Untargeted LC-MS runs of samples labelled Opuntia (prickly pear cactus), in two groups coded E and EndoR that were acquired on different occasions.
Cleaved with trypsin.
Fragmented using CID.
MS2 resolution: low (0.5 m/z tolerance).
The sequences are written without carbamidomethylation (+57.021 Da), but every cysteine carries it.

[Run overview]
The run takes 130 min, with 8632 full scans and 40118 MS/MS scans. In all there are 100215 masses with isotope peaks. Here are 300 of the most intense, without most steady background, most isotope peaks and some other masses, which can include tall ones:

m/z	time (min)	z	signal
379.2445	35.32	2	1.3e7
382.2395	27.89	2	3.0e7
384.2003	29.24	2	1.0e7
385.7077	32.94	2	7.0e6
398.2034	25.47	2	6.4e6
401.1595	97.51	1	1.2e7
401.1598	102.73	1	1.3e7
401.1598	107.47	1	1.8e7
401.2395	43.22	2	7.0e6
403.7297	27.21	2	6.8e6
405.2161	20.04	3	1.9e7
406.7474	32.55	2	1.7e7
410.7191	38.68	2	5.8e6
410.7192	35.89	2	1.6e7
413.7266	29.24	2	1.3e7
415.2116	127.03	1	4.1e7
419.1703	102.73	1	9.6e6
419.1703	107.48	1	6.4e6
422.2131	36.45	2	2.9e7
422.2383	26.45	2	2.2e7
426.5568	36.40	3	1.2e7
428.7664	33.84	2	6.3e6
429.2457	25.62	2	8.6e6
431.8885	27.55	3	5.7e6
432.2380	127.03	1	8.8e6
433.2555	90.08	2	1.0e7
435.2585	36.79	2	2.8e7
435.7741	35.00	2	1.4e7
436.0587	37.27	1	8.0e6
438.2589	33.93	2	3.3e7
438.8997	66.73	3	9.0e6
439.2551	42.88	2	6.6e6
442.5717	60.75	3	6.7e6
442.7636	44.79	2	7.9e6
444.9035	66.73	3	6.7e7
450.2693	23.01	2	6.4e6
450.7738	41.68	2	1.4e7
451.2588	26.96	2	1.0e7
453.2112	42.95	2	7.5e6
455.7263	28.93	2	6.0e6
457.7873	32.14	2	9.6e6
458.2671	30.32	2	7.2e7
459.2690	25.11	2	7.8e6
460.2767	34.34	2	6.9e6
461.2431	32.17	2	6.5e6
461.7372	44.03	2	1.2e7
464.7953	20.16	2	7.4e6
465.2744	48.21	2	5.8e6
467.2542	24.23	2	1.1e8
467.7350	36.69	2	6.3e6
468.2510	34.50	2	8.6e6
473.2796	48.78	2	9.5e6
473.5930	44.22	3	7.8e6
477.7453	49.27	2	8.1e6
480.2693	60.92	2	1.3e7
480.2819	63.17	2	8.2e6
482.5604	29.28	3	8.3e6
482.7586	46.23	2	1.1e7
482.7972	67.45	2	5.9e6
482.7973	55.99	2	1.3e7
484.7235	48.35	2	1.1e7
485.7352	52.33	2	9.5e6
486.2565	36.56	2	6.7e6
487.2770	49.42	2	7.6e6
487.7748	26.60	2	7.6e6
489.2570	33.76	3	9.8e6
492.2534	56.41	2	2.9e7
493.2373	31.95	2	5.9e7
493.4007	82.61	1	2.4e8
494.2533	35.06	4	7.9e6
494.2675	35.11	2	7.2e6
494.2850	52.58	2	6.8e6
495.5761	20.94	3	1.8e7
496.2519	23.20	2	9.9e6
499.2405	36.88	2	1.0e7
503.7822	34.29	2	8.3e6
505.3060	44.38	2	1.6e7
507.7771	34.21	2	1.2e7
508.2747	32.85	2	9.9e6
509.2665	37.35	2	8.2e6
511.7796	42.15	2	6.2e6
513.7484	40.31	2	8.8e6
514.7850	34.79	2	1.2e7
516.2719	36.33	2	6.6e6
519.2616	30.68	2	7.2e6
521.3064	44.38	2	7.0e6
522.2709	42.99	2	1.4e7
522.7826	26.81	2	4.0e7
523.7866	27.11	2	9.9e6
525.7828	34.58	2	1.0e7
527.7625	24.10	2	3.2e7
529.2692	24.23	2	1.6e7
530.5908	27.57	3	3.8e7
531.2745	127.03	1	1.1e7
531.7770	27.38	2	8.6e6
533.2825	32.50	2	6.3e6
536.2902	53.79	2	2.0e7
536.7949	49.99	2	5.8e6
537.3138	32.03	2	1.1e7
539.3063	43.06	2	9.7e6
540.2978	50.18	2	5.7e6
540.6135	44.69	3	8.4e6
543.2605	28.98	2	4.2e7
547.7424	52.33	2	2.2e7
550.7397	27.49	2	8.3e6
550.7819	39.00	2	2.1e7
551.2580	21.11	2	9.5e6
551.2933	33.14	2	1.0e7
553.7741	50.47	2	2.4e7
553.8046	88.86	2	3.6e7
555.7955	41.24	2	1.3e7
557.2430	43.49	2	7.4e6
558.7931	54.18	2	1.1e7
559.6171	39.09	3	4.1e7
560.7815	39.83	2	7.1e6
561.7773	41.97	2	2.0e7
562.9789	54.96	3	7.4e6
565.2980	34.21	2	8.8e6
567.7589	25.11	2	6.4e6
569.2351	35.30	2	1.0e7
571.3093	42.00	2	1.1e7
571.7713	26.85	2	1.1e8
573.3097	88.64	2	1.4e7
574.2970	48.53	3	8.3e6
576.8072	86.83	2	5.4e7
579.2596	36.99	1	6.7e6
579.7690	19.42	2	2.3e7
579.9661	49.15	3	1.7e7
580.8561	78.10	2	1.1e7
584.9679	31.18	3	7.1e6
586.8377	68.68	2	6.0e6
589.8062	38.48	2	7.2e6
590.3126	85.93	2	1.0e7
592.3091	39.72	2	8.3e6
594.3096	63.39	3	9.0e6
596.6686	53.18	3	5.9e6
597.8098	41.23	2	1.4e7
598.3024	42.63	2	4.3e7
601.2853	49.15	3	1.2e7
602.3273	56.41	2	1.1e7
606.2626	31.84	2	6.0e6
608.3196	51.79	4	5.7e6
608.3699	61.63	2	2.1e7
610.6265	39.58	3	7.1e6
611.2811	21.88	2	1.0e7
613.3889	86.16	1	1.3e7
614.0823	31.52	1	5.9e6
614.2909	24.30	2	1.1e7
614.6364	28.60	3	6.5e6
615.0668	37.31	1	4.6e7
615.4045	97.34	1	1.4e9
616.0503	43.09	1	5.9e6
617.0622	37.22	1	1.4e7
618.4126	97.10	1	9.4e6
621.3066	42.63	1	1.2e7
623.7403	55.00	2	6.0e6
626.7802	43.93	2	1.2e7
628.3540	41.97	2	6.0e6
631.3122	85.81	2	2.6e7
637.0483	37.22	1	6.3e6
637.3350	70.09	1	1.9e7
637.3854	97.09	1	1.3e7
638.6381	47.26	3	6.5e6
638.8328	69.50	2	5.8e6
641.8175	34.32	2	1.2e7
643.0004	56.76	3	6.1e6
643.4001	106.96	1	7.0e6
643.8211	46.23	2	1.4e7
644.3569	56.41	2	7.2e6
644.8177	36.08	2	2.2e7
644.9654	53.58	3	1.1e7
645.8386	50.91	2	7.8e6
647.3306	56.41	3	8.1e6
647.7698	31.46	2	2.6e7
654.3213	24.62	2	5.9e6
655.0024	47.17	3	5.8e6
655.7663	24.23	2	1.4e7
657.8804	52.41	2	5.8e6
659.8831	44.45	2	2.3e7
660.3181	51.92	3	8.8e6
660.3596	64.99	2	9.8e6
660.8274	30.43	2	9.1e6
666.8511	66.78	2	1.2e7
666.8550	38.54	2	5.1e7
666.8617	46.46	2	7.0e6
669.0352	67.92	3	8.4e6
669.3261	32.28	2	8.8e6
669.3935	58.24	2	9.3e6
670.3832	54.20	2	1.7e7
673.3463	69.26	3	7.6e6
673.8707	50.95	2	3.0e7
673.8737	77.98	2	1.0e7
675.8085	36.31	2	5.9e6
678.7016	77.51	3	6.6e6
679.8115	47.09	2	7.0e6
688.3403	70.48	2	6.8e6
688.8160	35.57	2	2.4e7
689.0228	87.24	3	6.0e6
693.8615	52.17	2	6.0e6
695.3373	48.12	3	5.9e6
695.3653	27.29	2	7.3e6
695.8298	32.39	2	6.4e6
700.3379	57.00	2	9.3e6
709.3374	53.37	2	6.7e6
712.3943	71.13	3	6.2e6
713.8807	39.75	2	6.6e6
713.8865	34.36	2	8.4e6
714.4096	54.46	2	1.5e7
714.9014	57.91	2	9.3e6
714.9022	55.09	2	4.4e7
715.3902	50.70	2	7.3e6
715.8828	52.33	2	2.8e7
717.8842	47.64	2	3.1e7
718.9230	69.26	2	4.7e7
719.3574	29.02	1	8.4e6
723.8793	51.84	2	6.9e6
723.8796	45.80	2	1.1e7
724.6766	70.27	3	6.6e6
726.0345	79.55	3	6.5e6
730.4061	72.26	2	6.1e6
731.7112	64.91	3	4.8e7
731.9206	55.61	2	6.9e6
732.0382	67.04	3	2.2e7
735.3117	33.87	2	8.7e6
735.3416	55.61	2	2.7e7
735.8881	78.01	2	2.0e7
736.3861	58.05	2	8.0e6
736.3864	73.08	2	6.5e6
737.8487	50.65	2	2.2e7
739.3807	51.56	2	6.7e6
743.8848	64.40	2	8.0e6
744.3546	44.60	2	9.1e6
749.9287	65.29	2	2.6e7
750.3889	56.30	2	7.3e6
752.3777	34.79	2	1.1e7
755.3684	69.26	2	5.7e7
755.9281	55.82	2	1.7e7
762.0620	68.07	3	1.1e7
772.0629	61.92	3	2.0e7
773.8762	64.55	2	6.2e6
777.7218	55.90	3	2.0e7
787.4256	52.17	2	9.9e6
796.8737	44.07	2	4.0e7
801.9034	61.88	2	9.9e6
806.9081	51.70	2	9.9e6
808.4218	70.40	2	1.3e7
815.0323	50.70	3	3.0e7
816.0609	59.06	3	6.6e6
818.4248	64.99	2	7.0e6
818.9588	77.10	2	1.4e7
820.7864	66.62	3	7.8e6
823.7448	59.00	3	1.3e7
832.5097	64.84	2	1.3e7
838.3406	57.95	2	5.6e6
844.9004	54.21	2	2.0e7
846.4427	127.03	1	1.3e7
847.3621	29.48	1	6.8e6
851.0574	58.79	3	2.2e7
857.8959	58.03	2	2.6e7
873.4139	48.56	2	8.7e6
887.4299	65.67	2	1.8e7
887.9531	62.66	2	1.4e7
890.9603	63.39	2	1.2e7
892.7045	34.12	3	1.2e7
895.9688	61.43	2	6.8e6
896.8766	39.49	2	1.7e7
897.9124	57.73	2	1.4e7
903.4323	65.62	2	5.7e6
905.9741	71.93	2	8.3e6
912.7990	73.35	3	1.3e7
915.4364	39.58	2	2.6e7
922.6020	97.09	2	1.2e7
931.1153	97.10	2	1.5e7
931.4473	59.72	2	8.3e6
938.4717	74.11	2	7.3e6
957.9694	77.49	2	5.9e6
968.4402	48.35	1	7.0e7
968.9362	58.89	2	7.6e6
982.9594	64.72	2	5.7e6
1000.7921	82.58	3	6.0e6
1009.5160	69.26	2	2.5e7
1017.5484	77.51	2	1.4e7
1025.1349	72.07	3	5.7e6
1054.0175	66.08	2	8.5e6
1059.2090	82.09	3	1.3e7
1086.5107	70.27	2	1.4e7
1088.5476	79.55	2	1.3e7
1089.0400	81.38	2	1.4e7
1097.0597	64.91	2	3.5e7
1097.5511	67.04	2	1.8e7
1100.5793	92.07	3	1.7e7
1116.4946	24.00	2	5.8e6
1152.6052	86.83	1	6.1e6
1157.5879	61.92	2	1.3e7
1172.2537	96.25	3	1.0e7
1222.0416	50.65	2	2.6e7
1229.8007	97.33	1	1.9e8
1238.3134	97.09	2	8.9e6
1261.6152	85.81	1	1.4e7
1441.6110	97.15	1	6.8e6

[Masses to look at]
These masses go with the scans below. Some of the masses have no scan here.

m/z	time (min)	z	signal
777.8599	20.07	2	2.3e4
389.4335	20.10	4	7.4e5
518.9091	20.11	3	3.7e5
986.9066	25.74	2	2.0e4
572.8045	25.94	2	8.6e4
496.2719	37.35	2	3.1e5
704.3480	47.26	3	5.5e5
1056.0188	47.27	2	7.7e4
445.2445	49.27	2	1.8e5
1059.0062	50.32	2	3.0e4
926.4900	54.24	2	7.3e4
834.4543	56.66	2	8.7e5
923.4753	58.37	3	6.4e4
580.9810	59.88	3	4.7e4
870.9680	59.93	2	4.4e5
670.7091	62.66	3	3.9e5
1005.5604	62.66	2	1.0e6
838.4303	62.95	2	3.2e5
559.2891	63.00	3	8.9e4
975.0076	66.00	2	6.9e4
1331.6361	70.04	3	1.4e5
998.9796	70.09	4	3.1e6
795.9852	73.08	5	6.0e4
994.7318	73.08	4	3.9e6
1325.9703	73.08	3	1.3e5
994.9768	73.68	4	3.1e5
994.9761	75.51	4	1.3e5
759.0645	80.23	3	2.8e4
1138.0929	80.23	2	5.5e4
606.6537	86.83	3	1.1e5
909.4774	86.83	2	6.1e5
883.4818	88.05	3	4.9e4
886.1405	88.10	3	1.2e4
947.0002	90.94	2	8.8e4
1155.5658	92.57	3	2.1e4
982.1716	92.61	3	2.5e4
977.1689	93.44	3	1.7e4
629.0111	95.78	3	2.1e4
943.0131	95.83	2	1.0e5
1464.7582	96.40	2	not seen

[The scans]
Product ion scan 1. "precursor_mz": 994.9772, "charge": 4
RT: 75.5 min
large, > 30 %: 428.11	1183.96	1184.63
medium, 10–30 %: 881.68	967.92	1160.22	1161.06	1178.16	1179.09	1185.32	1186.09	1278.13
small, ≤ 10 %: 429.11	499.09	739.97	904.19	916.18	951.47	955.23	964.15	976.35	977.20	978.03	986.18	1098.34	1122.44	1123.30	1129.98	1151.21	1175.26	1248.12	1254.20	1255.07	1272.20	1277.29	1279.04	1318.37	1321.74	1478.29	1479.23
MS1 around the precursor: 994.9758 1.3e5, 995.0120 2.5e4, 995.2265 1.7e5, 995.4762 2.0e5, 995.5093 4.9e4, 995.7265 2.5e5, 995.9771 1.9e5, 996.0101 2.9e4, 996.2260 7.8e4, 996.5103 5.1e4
Suggested sequence: DAPMFVVGVN[+0.9840]EHEYKPDLDIVSNASCTTNCLAPLAK
Assignment confidence: weak, 40%
Could also be: DAPMFVVGVNEHEYKPDLDIVSNASCTTNCLAPLAK with an M+1 precursor - very weak, 10%; DAPMFVVGVNEHEYKPDLDIVSN[+0.9840]ASCTTNCLAPLAK - very weak, 5%
Peak identities under the best match:
y4	428.11
y4 M+1	429.11
y5	499.09
b24+++	881.68
b9	916.18
y18++	967.92
b30+++	1122.44
b11 or b31+++	1160.22
b32+++	1183.96
b21++	1185.32
y12-NH3	1318.37
b24++	1321.74

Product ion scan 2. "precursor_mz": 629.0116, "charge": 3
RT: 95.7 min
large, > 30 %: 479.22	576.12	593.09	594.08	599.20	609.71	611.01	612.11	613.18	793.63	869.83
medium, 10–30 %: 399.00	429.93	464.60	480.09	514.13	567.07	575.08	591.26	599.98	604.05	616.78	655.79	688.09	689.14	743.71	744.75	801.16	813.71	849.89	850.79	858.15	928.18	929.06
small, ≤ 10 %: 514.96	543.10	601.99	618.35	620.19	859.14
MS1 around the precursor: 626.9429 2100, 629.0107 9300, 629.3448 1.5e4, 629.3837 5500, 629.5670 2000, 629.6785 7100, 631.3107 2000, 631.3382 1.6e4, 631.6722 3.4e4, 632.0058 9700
Suggested sequence: GELVSDDLVVGIIDEALK
Assignment confidence: strong, 90%
Peak identities:
b4	399.00
b9++	464.60
y9++	479.22
b10++	514.13
y5	575.08
b12++	599.20
b13++	655.79
y6	688.09
y14++	743.71
y15++	793.63
y7	801.16
y16++	849.89
y8	858.15
y8 M+1	859.14
b17++	869.83
b9	928.18
b9 M+1	929.06

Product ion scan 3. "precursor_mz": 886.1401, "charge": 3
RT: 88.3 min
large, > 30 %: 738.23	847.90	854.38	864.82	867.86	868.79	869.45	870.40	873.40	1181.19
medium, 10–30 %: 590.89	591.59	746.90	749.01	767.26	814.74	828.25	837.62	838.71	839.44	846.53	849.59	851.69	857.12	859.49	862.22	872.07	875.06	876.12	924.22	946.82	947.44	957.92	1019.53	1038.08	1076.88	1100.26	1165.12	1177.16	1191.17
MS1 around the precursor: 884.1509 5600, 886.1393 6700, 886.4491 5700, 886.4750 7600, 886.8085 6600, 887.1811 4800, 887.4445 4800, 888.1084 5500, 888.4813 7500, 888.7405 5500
Suggested sequence: SRPVVDLFYSPITPDGFFLLSASK
Assignment confidence: very weak, 30%
Could also be: SRPVVDLFYSPITPDGFFLISASK - very weak, 30%
The sequence fits with Ile and with Leu.
Peak identities under the best match:
y11++	591.59
y14++	746.90
b7	767.26
y16++	872.07
b16++	873.40
b17++	946.82
b19++	1076.88

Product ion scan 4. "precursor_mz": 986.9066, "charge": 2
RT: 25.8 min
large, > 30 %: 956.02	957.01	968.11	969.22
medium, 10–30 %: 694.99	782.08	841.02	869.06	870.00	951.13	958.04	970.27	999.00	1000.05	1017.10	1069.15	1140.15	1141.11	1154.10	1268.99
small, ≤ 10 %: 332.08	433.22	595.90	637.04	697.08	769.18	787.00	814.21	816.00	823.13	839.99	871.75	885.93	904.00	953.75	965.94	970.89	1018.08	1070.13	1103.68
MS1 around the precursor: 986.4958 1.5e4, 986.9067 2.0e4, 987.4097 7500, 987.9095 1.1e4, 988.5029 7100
Suggested sequence: TEDEQTEAISSSSEGCSR
Assignment confidence: strong, 90%
Peak identities:
y6	694.99
y7	782.08
y15++	814.21
b7-NH3	816.00
y8	869.06
y8 M+1	870.00
y16++	871.75
b8-H2O	885.93
b8	904.00
y9	956.02
y9 M+1	957.01
b9-NH3	1000.05
b9	1017.10
b9 M+1	1018.08
y10	1069.15
y10 M+1	1070.13
y11	1140.15
y11 M+1	1141.11

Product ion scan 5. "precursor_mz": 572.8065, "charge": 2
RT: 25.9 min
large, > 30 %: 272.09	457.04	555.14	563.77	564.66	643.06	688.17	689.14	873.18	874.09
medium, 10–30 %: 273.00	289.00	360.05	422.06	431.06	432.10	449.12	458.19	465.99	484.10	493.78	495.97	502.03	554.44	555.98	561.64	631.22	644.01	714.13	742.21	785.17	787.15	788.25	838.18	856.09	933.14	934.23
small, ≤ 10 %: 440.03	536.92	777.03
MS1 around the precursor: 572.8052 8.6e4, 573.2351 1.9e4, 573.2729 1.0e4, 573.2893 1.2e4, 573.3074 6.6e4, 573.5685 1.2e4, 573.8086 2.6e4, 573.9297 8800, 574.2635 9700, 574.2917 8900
Suggested sequence: GATQVGSIAAGGR
Assignment confidence: weak, 60%
Could also be: GTAQVGSIAAGGR - very weak, 25%
More than one sequence is compatible with the scan.
Peak identities under the best match:
y3	289.00
y4	360.05
y5	431.06
b5-NH3	440.03
b5	457.04
precursor-H2O++	563.77
y7	631.22
y8	688.17
y8 M+1	689.14
b8	714.13
b9	785.17
y9	787.15

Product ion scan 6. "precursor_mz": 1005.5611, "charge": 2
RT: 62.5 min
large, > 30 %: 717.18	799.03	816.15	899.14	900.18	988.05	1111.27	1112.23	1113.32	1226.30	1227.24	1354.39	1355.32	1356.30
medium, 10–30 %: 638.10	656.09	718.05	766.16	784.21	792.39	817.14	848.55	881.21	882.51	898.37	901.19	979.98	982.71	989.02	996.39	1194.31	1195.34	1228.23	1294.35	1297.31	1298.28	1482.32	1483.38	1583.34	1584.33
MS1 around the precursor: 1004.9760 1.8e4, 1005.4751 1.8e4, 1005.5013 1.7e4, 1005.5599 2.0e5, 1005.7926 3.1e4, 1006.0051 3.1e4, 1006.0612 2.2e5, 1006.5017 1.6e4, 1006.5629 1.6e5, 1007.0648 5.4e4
Suggested sequence: ITVITQGADPVVVAEDGVVK
Assignment confidence: very strong, 99%
Peak identities:
b6-H2O	638.10
b6	656.09
y7	717.18
y7 M+1	718.05
b8-H2O	766.16
b8	784.21
y16++	792.39
y8	816.15
y8 M+1	817.14
y17++	848.55
b9-H2O	881.21
y18++	898.37
b9	899.14
b9 M+1	900.18
y11	1111.27
y11 M+1	1112.23
b12	1194.31
y12	1226.30
y12 M+1	1227.24
y13	1297.31
y14	1354.39
y14 M+1	1355.32
y15	1482.32
y15 M+1	1483.38
y16	1583.34
y16 M+1	1584.33

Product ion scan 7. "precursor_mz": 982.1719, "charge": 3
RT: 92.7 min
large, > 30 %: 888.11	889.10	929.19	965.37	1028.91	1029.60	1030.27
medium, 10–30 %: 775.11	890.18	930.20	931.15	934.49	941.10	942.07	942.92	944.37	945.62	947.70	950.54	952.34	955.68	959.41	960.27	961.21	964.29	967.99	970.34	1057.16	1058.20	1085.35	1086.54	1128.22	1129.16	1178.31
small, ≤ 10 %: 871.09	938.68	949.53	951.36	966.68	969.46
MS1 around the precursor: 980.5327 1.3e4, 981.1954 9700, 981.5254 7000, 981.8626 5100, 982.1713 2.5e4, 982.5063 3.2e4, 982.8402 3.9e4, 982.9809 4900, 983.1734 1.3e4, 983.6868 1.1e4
Suggested sequence: AFADALDAIPM[+15.9949]ALAENSGLQPIETLSAAK
Assignment confidence: weak, 60%
Peak identities:
b8	775.11
b9 or b18++	888.11
y9	929.19
y9 M+1	930.20
b19++	944.37
y20++	1028.91
y10 or b21++	1057.16
y21++	1085.35
y23++ or b23++	1178.31

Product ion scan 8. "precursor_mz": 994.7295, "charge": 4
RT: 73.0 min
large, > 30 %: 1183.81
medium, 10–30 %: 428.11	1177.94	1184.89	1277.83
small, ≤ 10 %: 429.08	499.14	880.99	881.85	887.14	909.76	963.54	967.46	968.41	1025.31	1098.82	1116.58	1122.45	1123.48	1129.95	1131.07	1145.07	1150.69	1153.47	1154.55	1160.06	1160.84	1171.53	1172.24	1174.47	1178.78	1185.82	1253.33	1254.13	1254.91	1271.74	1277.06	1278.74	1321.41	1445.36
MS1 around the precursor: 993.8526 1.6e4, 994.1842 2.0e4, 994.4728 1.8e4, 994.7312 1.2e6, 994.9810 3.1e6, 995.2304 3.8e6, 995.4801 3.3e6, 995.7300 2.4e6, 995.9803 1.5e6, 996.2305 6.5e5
Suggested sequence: DAPMFVVGVNEHEYKPDLDIVSNASCTTNCLAPLAK
Assignment confidence: strong, 90%
Peak identities:
y4	428.11
y4 M+1	429.08
y5	499.14
b31+++	1160.06
b32-H2O+++ or b32-NH3+++	1177.94
b32+++	1183.81
b24++	1321.41

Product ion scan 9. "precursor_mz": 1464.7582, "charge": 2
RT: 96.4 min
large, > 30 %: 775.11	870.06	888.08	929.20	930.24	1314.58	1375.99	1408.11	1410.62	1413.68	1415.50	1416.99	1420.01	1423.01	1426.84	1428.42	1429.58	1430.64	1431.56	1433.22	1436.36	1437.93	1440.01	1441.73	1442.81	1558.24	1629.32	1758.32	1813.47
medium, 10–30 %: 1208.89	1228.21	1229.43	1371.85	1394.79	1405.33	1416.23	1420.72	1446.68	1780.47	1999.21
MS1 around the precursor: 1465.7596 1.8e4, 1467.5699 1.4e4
Suggested sequence: AFADALDAIPMALAENSGLQPIETLSAAK
Assignment confidence: strong, 90%
Peak identities:
b8	775.11
b9-H2O	870.06
b9	888.08
y9	929.20
y13	1314.58
y14	1428.42
y14 M+1	1429.58

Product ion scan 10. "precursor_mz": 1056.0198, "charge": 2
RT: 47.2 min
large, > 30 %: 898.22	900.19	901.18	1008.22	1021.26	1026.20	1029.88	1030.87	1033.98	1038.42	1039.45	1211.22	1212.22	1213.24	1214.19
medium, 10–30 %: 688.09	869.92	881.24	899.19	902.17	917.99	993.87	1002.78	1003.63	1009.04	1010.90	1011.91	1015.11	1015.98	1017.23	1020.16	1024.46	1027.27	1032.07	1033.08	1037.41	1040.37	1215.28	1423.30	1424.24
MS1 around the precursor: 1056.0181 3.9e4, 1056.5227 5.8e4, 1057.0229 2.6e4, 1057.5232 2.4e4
Suggested sequence: YIVEAANHPTDPDADEILK
Assignment confidence: strong, 90%
Peak identities:
y6	688.09
b8-NH3	881.24
b8	898.22
b8 M+1	899.19
y8	900.19
y8 M+1	901.18
y17++	917.99
y9	1015.11
b11	1211.22
b11 M+1	1212.22
y11	1213.24
y11 M+1	1214.19
b13	1423.30
b13 M+1	1424.24

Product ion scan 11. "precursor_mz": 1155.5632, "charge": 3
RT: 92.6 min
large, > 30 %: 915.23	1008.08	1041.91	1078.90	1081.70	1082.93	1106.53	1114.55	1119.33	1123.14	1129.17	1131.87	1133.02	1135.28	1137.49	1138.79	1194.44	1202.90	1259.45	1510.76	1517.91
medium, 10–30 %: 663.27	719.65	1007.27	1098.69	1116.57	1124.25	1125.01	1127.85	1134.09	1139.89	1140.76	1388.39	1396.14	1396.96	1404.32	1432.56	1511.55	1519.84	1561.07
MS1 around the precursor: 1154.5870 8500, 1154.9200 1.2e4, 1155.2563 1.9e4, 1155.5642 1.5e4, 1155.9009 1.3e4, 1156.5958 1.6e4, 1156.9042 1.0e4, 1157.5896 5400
Suggested sequence: ETAQNQM[+15.9949]QIQN[+0.9840]FGEPFFLVIHEGETLADIK
Assignment confidence: very weak, 35%
Could also be: ETAQN[+0.9840]QM[+15.9949]QIQNFGEPFFLVIHEGETLADIK - very weak, 15%; ETAQNQM[+15.9949]QIQ[+0.9840]NFGEPFFLVIHEGETLADIK - very weak, 10%; ETAQ[+0.9840]NQM[+15.9949]QIQNFGEPFFLVIHEGETLADIK - very weak, 10%
The doubt is over which residue is modified.
Peak identities under the best match:
y12++	663.27
y13++	719.65
y16++	915.23
y18++	1008.08
y28+++	1078.90
y19++	1081.70
y21++	1202.90
y22++	1259.45
y24-H2O++	1388.39
y24++	1396.96
b12-H2O	1432.56

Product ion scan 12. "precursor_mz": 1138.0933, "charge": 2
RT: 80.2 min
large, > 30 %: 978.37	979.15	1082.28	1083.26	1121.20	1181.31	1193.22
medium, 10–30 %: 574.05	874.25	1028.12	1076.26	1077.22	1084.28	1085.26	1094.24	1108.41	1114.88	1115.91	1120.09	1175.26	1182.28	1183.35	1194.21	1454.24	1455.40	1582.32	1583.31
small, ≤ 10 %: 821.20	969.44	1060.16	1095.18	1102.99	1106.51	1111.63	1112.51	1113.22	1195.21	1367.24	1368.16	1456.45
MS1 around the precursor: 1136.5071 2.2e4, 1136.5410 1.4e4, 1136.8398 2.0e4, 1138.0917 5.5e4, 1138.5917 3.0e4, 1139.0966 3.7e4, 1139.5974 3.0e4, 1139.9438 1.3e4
Suggested sequence: YGVPLYGASWVPLNAIGSPDAK
Assignment confidence: strong, 90%
Peak identities:
y6	574.05
b8	821.20
y19-H2O++	969.44
y19++	978.37
y20++	1028.12
b10-H2O	1076.26
b10-H2O M+1	1077.22
y11	1082.28
y11 M+1	1083.26
b10	1094.24
b10 M+1	1095.18
b11-H2O	1175.26
y12	1181.31
y12 M+1	1182.28
b11	1193.22
b11 M+1	1194.21
y13	1367.24
y13 M+1	1368.16

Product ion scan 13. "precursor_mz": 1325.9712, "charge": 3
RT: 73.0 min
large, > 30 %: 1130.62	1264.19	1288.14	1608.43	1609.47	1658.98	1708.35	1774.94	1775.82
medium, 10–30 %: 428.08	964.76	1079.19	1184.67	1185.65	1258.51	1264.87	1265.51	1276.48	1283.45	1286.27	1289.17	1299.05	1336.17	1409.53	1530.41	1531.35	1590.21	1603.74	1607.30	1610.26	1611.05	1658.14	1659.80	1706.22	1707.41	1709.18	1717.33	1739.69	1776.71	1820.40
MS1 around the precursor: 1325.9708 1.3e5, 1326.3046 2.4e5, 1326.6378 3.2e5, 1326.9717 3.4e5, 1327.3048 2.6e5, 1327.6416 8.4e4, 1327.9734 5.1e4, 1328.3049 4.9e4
Suggested sequence: DAPMFVVGVNEHEYKPDLDIVSNASCTTNCLAPLAK
Assignment confidence: strong, 90%
Peak identities:
y4	428.08
b17++	964.76
b19++	1079.19
y21++	1130.62
y34+++	1264.19
y23++ or b23-H2O++	1276.48
y25++	1409.53
y29++	1608.43
y30++	1658.14
b31++	1739.69
b32++	1774.94

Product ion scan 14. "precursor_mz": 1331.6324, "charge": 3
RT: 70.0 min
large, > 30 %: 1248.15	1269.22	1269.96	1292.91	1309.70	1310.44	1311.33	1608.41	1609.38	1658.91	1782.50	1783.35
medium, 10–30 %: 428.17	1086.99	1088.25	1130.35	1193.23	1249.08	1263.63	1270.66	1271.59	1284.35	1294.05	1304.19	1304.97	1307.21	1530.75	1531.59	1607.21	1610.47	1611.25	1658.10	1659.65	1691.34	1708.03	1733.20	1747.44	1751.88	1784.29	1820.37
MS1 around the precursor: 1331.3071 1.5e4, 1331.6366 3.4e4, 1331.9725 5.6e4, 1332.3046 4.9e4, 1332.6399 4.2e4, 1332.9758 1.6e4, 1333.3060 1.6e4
Suggested sequence: DAPM[+15.9949]FVVGVNEHEYKPDLDIVSN[+0.9840]ASCTTNCLAPLAK
Assignment confidence: weak, 60%
Could also be: DAPM[+15.9949]FVVGVN[+0.9840]EHEYKPDLDIVSNASCTTNCLAPLAK - very weak, 10%; DAPM[+15.9949]FVVGVNEHEYKPDLDIVSNASCTTN[+0.9840]CLAPLAK - very weak, 10%
The doubt is over which residue is modified.
Peak identities under the best match:
y4	428.17
b19++	1086.99
y10	1088.25
b21++	1193.23
y11	1248.15
y11 M+1	1249.08
a12	1284.35
y27++	1531.59
y15	1608.41
y29++	1609.38
y30++	1658.91
b30++	1691.34
y31++	1708.03
b31++	1747.44
b32++	1783.35

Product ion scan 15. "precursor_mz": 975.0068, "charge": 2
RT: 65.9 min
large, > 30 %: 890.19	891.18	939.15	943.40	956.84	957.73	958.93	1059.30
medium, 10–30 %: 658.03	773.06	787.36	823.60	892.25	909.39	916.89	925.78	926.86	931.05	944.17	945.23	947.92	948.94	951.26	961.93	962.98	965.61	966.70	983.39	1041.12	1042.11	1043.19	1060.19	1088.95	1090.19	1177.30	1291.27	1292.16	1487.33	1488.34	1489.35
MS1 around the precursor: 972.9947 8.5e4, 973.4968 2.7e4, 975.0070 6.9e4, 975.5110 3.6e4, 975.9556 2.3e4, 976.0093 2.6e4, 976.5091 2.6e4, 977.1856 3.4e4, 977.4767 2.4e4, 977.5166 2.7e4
Suggested sequence: M[+15.9949]ISNPVNSTVPIASEVFK
Assignment confidence: weak, 60%
Peak identities:
b6	658.03
y8	890.19
precursor-H2O++	965.61
b10-H2O	1041.12
b10-NH3	1042.11
b10-NH3 M+1	1043.19
b10	1059.30
b10 M+1	1060.19
y10	1090.19
y11	1177.30
y12	1291.27
y12 M+1	1292.16
y14	1487.33
y14 M+1	1488.34

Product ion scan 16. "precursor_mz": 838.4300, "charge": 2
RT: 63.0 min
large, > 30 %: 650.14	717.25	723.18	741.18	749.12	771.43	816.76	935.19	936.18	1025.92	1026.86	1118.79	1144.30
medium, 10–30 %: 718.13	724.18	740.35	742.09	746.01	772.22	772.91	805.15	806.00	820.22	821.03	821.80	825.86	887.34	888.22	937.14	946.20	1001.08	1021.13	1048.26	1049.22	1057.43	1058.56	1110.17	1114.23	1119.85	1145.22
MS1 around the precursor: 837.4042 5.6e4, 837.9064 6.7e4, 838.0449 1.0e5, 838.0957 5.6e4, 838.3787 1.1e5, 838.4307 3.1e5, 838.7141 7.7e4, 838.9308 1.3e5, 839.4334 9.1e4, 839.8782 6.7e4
Suggested sequence: EIQEQIGEVNEIFK
Assignment confidence: strong, 90%
Peak identities:
y5	650.14
y12++	717.25
b6-H2O	723.18
b6	741.18
b6 M+1	742.09
y6	749.12
y8	935.19
y9	1048.26
y9 M+1	1049.22

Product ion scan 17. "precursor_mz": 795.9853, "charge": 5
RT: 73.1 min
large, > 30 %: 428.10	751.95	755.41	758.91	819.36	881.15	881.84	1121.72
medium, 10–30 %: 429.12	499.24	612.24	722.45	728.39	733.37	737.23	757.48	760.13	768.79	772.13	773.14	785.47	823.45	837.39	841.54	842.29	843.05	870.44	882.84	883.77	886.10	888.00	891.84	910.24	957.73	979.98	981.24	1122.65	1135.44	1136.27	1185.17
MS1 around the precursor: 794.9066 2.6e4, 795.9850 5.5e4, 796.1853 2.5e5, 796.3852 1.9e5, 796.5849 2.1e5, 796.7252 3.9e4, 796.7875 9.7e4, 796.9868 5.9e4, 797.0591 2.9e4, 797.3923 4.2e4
Suggested sequence: DAPMFVVGVNEHEYKPDLDIVSNASCTTNCLAPLAK
Assignment confidence: strong, 90%
Peak identities:
y4	428.10
y4 M+1	429.12
y5	499.24
y6	612.24
b20+++	757.48
y7	772.13
b22+++	819.36
b24+++	881.15
y8	886.10
b25+++ or y17++	910.24
b20++	1135.44
b21++	1185.17

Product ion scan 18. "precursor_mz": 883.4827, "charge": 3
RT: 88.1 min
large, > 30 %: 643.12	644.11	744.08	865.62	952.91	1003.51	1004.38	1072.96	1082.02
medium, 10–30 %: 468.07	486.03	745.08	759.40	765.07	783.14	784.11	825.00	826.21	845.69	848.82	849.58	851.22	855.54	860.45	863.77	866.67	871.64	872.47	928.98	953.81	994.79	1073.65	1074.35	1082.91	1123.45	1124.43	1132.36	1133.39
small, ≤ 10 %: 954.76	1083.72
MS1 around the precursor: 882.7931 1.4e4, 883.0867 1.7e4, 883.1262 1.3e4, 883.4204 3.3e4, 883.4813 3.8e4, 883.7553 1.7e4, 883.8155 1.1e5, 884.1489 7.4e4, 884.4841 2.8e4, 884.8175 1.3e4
Suggested sequence: EAALTPTVPVGTLATLLANATPDQQR
Assignment confidence: weak, 60%
Peak identities:
b5-H2O	468.07
b5	486.03
y5	643.12
y5 M+1	644.11
y6	744.08
y6 M+1	745.08
b16-H2O++	759.40
b8	783.14
b8 M+1	784.11
b17++	825.00
b18++	860.45
b20++	952.91
b21++	1003.51
y21++	1082.02
y22++	1132.36

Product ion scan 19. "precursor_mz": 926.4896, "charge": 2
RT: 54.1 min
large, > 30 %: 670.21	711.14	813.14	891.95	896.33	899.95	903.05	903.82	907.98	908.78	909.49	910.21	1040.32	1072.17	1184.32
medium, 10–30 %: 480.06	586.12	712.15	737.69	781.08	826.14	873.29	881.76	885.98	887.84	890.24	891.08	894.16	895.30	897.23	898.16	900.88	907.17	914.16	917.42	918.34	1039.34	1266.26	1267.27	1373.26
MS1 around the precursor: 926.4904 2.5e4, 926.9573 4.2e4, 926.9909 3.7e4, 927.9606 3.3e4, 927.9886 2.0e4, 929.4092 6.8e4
Suggested sequence: HGDYINIITNPSLAPAR
Assignment confidence: weak, 60%
Peak identities:
b5	586.12
y7	711.14
y7 M+1	712.15
b7	813.14
precursor-H2O++	917.42
y10	1039.34

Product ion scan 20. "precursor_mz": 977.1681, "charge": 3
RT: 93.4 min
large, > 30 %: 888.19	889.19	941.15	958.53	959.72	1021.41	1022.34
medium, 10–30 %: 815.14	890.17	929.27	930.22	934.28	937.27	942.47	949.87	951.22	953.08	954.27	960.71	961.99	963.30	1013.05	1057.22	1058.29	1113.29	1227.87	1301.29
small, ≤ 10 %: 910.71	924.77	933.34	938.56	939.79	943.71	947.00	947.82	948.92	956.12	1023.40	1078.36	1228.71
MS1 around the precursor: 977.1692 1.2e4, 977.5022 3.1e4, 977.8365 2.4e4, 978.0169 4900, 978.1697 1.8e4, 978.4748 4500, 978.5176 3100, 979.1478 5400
Suggested sequence: AFADALDAIPMALAEN[+0.9840]SGLQPIETLSAAK
Assignment confidence: weak, 45%
Could also be: AFADALDAIPMALAENSGLQ[+0.9840]PIETLSAAK - very weak, 5%
The doubt is over which residue is modified.
Peak identities under the best match:
y16++ or y8-NH3	815.14
b9	888.19
b9 M+1	889.19
y9	929.27
y9 M+1	930.22
y20++	1021.41
y10	1057.22
y10 M+1	1058.29

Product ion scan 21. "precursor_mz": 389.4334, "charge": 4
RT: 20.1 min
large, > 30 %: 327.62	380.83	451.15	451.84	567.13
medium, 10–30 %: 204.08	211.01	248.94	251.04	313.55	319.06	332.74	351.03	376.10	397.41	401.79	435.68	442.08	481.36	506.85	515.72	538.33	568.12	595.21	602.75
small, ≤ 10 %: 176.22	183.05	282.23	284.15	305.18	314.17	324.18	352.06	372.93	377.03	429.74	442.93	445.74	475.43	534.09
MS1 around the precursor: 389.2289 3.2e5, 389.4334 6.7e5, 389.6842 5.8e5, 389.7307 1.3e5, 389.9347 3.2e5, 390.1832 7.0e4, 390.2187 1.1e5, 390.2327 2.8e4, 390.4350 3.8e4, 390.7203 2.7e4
Suggested sequence: IHNCEVHQGEFGK
Assignment confidence: very strong, 99%
Peak identities:
y3++	176.22
b3++	183.05
y2	204.08
b2	251.04
y6-H2O++	324.18
b5++	327.62
y3	351.03
y3 M+1	352.06
y7++	401.79
y11+++	435.68
b7++	445.74
y8++	451.15
y12+++	481.36
y9++	515.72
b9++	538.33
b10++	602.75

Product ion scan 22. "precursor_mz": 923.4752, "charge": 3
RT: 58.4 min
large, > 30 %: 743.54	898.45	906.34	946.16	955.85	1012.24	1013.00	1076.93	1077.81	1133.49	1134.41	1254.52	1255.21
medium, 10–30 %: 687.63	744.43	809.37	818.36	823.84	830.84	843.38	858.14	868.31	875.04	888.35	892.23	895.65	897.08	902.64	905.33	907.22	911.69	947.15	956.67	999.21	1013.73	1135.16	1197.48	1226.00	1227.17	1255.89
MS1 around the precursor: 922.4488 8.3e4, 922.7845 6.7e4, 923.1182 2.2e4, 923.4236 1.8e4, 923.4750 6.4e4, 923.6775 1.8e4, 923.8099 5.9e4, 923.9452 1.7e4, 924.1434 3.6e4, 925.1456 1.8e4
Suggested sequence: FLGGQLELDSDGYVVTKPGTTQTSVR
Assignment confidence: strong, 90%
Peak identities:
y13++	687.63
y17++	898.45
y18++	955.85
y20++	1076.93
y21++	1133.49
y22++	1197.48
y23++	1226.00
y24++	1254.52

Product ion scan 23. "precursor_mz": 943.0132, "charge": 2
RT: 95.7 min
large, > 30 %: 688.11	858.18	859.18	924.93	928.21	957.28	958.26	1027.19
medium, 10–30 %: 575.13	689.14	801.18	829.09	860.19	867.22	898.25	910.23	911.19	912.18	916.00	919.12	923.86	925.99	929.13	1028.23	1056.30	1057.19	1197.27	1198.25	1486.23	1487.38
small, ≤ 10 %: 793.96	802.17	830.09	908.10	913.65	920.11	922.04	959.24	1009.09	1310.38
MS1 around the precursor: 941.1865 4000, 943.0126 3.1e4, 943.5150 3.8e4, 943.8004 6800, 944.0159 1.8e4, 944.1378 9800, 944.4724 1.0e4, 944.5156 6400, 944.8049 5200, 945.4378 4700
The same neutral mass as scan 2, in a different charge state and at about the same time. Shared peaks include scan 2's b9, y5, y6, y7 and y8.
Suggested sequence: GELVSDDLVVGIIDEALK
Assignment confidence: strong, 90%
Peak identities:
y5	575.13
y6	688.11
y6 M+1	689.14
y7	801.18
y7 M+1	802.17
b8	829.09
b8 M+1	830.09
y8	858.18
y8 M+1	859.18
b9-H2O	910.23
b9	928.21
b9 M+1	929.13
y9	957.28
y9 M+1	958.26
b10	1027.19
b10 M+1	1028.23
y10	1056.30
y10 M+1	1057.19
b12	1197.27
b12 M+1	1198.25
b13	1310.38

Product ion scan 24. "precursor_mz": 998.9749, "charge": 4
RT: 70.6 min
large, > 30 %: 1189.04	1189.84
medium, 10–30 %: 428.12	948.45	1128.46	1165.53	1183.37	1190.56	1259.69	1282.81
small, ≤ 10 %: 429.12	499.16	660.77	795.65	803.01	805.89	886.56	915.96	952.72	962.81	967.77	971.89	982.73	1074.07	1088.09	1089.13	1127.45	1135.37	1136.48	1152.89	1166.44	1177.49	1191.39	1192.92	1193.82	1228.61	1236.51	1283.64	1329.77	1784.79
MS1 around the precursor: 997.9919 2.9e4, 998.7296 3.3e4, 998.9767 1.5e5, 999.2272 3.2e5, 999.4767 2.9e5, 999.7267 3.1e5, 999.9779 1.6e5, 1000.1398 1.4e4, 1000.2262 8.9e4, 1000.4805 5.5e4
Suggested sequence: DAPM[+15.9949]FVVGVN[+0.9840]EHEYKPDLDIVSNASCTTNCLAPLAK
Assignment confidence: very weak, 35%
Could also be: DAPM[+15.9949]FVVGVNEHEYKPDLDIVSN[+0.9840]ASCTTNCLAPLAK - very weak, 30%
The doubt is over which residue is modified.
Peak identities under the best match:
y4	428.12
y4 M+1	429.12
y5	499.16
y18++	967.77
y26+++	982.73
b31+++	1165.53
b32-H2O+++ or b32-NH3+++	1183.37
b32+++	1189.04
b35+++	1282.81
b24++	1329.77

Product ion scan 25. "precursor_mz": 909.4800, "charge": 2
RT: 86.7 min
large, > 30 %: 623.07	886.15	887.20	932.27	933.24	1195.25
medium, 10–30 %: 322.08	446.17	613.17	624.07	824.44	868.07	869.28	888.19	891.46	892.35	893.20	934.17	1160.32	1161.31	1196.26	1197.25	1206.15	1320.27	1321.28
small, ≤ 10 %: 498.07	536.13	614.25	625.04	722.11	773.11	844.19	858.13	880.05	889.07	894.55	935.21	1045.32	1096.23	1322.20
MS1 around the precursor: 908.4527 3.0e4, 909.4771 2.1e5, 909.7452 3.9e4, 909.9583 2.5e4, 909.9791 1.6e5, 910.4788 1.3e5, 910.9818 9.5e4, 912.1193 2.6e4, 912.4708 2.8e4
Suggested sequence: GILEVCDVPLVSVDFR
Assignment confidence: strong, 90%
Peak identities:
y2	322.08
y4	536.13
y5	623.07
y5 M+1	624.07
y6	722.11
y14++	824.44
a8	858.13
b8-H2O	868.07
b8	886.15
b8 M+1	887.20
y8	932.27
y8 M+1	933.24
b10	1096.23
b11	1195.25
b11 M+1	1196.26

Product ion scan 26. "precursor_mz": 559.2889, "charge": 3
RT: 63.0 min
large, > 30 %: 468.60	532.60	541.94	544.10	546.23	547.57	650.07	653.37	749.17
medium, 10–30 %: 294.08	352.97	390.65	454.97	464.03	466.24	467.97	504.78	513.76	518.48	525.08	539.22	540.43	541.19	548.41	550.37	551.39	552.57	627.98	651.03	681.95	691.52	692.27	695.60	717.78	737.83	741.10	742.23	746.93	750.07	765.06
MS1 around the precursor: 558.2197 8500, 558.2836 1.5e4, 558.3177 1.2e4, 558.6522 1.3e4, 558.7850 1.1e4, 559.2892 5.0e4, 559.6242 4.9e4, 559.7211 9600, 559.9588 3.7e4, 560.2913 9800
Same neutral mass as scan 16, in a different charge state and at about the same time. The peaks in common include that scan's b6, y5 and y6.
Suggested sequence: EIQEQIGEVNEIFK
Assignment confidence: very strong, 99%
Peak identities:
y2	294.08
b3-H2O	352.97
b7-H2O++	390.65
b8++	464.03
y8++	468.60
b9++	513.76
y9++	525.08
b5	627.98
y5	650.07
y11++	653.37
b12++	691.52
b6	741.10
y6	749.17
y6 M+1	750.07

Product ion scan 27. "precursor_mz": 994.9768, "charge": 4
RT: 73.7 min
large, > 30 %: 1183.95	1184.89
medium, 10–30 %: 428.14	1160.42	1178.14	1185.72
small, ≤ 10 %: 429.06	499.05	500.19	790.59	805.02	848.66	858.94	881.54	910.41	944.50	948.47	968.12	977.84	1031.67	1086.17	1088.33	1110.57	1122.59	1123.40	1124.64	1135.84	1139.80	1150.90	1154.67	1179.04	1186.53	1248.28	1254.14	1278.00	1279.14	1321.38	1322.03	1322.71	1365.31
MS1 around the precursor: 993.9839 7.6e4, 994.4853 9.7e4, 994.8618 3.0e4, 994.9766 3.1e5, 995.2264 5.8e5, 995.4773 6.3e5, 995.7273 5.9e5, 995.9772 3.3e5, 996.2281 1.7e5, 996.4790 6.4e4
Relative to scan 17, this peptide measures about 0.99 Da heavier. Recurring here: scan 17's b20++, b24+++, y4 and y5.
Suggested sequence: DAPMFVVGVN[+0.9840]EHEYKPDLDIVSNASCTTNCLAPLAK
Assignment confidence: weak, 55%
Could also be: DAPMFVVGVNEHEYKPDLDIVSN[+0.9840]ASCTTNCLAPLAK - very weak, 10%
The doubt is over which residue is modified.
Peak identities under the best match:
y4	428.14
y4 M+1	429.06
y5	499.05
b24+++	881.54
y18++	968.12
y10	1088.33
b30+++	1122.59
b20++	1135.84
b11	1160.42
b32-H2O+++ or b32-NH3+++	1178.14
b32+++	1183.95
b34+++	1254.14
b25++	1365.31

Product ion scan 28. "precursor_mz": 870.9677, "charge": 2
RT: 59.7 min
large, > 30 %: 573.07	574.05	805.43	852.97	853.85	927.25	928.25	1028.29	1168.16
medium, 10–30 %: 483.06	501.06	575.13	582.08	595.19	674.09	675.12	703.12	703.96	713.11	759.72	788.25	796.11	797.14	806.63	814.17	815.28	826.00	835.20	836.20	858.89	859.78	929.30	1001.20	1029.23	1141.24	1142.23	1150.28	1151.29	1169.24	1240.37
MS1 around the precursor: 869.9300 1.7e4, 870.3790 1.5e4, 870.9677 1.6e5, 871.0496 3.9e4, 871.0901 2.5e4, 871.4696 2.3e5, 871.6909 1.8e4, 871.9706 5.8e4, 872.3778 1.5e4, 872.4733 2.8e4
Suggested sequence: EGGSAVVLTGPVTPPGFR
Assignment confidence: strong, 90%
Peak identities:
b6-H2O	483.06
b6	501.06
y5	573.07
y5 M+1	574.05
b7-H2O	582.08
y6	674.09
b8	713.11
b9-H2O	796.11
b9-H2O M+1	797.14
b9	814.17
b9 M+1	815.28
y9	927.25
y10	1028.29
y10 M+1	1029.23
y11	1141.24
b13-H2O	1150.28
y12	1240.37

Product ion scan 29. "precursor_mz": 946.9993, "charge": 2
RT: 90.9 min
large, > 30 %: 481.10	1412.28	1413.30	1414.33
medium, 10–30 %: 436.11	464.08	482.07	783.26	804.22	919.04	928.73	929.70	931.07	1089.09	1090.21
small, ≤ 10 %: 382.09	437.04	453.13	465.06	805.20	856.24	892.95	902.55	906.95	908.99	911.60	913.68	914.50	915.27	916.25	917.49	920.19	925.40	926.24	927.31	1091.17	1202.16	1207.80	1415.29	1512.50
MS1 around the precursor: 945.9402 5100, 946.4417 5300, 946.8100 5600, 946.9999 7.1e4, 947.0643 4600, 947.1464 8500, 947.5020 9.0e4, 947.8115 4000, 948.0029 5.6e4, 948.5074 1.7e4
Suggested sequence: GPNLVPLLGIDVWEHAY
Assignment confidence: weak, 55%
Peak identities:
b4	382.09
a5	453.13
b5-NH3	464.08
b5-NH3 M+1	465.06
b5	481.10
b5 M+1	482.07
b8 or y6	804.22
b16++	856.24
y7	919.04
y9	1089.09
y9 M+1	1090.21
y10	1202.16
y12	1412.28
y12 M+1	1413.30

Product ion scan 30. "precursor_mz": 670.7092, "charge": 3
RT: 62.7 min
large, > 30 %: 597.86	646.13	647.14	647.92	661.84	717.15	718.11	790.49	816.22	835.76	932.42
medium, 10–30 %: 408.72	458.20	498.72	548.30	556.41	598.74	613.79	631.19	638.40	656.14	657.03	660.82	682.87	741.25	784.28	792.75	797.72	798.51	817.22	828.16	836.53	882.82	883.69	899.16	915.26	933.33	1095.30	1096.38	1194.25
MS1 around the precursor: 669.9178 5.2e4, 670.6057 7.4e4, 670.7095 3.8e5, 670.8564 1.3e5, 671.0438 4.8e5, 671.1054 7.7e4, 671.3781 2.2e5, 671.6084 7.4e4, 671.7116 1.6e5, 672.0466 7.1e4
Same neutral mass as scan 6, in a different charge state and at about the same time. The peaks in common include that scan's b6, b8, b9, y7, y8 and y16++.
Suggested sequence: ITVITQGADPVVVAEDGVVK
Assignment confidence: strong, 90%
Peak identities:
y8++	408.72
y9++	458.20
b10++ or y10-H2O++	498.72
b11++	548.30
y11++	556.41
b12++	597.86
y12++	613.79
b13-H2O++	638.40
y6	646.13
b13++	647.14
b6	656.14
b14++	682.87
y7	717.15
b8	784.28
y16++	792.75
y8	816.22
y8 M+1	817.22
b18++	882.82
b9	899.16
y9	915.26
b19++	932.42
b11	1095.30
b11 M+1	1096.38

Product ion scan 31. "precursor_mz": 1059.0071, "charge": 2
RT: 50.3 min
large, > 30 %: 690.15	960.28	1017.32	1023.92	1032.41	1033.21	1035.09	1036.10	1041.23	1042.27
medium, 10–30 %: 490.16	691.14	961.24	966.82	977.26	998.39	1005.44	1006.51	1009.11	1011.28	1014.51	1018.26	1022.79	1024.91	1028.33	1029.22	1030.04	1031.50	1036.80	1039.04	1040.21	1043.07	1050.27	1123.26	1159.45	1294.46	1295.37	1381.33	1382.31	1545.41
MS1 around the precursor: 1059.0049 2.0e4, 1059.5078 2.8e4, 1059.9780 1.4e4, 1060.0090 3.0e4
Suggested sequence: LADGSEYSGNYGGGVTVETLK
Assignment confidence: strong, 85%
Peak identities:
y4	490.16
y6	690.15
y6 M+1	691.14
y10	960.28
y10 M+1	961.24
y19++	966.82
b10-NH3	977.26
y11	1123.26
y13	1294.46
y13 M+1	1295.37

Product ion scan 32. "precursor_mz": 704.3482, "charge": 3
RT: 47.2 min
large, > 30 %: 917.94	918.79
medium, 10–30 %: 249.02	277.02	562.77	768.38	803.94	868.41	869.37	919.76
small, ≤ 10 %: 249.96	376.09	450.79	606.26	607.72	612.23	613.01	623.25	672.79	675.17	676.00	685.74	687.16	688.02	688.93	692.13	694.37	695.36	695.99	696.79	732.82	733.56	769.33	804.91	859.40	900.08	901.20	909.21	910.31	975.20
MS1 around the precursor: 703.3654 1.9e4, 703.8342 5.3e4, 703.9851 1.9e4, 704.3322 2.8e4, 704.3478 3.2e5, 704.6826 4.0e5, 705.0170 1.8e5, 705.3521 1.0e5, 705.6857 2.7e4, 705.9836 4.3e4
Suggested sequence: YIVEAANHPTDPDADEILK
Assignment confidence: very strong, 99%
Peak identities:
a2	249.02
b2	277.02
b3	376.09
y17+++	612.23
y13++	732.82
y14++	768.38
y15++	803.94
y16++	868.41
y8	900.08
y8 M+1	901.20
y17++	917.94

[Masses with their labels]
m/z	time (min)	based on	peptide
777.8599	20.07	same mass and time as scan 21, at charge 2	IHNCEVHQGEFGK
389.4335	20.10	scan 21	IHNCEVHQGEFGK
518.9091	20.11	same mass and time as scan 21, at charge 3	IHNCEVHQGEFGK
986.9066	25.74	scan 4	TEDEQTEAISSSSEGCSR
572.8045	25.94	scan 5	GATQVGSIAAGGR (uncertain)
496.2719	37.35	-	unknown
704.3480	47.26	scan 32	YIVEAANHPTDPDADEILK
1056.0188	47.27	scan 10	YIVEAANHPTDPDADEILK
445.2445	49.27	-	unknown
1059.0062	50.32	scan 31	LADGSEYSGNYGGGVTVETLK
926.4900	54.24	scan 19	HGDYINIITNPSLAPAR (uncertain)
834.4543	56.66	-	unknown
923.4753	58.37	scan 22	FLGGQLELDSDGYVVTKPGTTQTSVR
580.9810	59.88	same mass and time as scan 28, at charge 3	EGGSAVVLTGPVTPPGFR
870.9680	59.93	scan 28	EGGSAVVLTGPVTPPGFR
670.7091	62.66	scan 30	ITVITQGADPVVVAEDGVVK
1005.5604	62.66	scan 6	ITVITQGADPVVVAEDGVVK
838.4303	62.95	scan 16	EIQEQIGEVNEIFK
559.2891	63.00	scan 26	EIQEQIGEVNEIFK
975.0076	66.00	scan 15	M[+15.9949]ISNPVNSTVPIASEVFK (uncertain)
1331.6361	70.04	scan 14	DAPM[+15.9949]FVVGVNEHEYKPDLDIVSN[+0.9840]ASCTTNCLAPLAK (uncertain)
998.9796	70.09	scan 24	DAPM[+15.9949]FVVGVN[+0.9840]EHEYKPDLDIVSNASCTTNCLAPLAK (only a guess)
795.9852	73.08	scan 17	DAPMFVVGVNEHEYKPDLDIVSNASCTTNCLAPLAK
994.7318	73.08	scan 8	DAPMFVVGVNEHEYKPDLDIVSNASCTTNCLAPLAK
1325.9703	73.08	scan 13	DAPMFVVGVNEHEYKPDLDIVSNASCTTNCLAPLAK
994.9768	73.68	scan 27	DAPMFVVGVN[+0.9840]EHEYKPDLDIVSNASCTTNCLAPLAK (uncertain)
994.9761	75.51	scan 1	DAPMFVVGVN[+0.9840]EHEYKPDLDIVSNASCTTNCLAPLAK (only a guess)
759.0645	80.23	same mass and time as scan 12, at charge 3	YGVPLYGASWVPLNAIGSPDAK
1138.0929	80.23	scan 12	YGVPLYGASWVPLNAIGSPDAK
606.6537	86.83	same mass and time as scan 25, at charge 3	GILEVCDVPLVSVDFR
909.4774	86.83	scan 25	GILEVCDVPLVSVDFR
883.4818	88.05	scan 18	EAALTPTVPVGTLATLLANATPDQQR (uncertain)
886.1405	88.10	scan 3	SRPVVDLFYSPITPDGFFLLSASK (only a guess)
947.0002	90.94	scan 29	GPNLVPLLGIDVWEHAY (uncertain)
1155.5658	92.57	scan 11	ETAQNQM[+15.9949]QIQN[+0.9840]FGEPFFLVIHEGETLADIK (only a guess)
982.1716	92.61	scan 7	AFADALDAIPM[+15.9949]ALAENSGLQPIETLSAAK (uncertain)
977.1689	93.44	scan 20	AFADALDAIPMALAEN[+0.9840]SGLQPIETLSAAK (only a guess)
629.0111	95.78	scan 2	GELVSDDLVVGIIDEALK
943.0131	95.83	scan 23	GELVSDDLVVGIIDEALK
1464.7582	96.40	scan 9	AFADALDAIPMALAENSGLQPIETLSAAK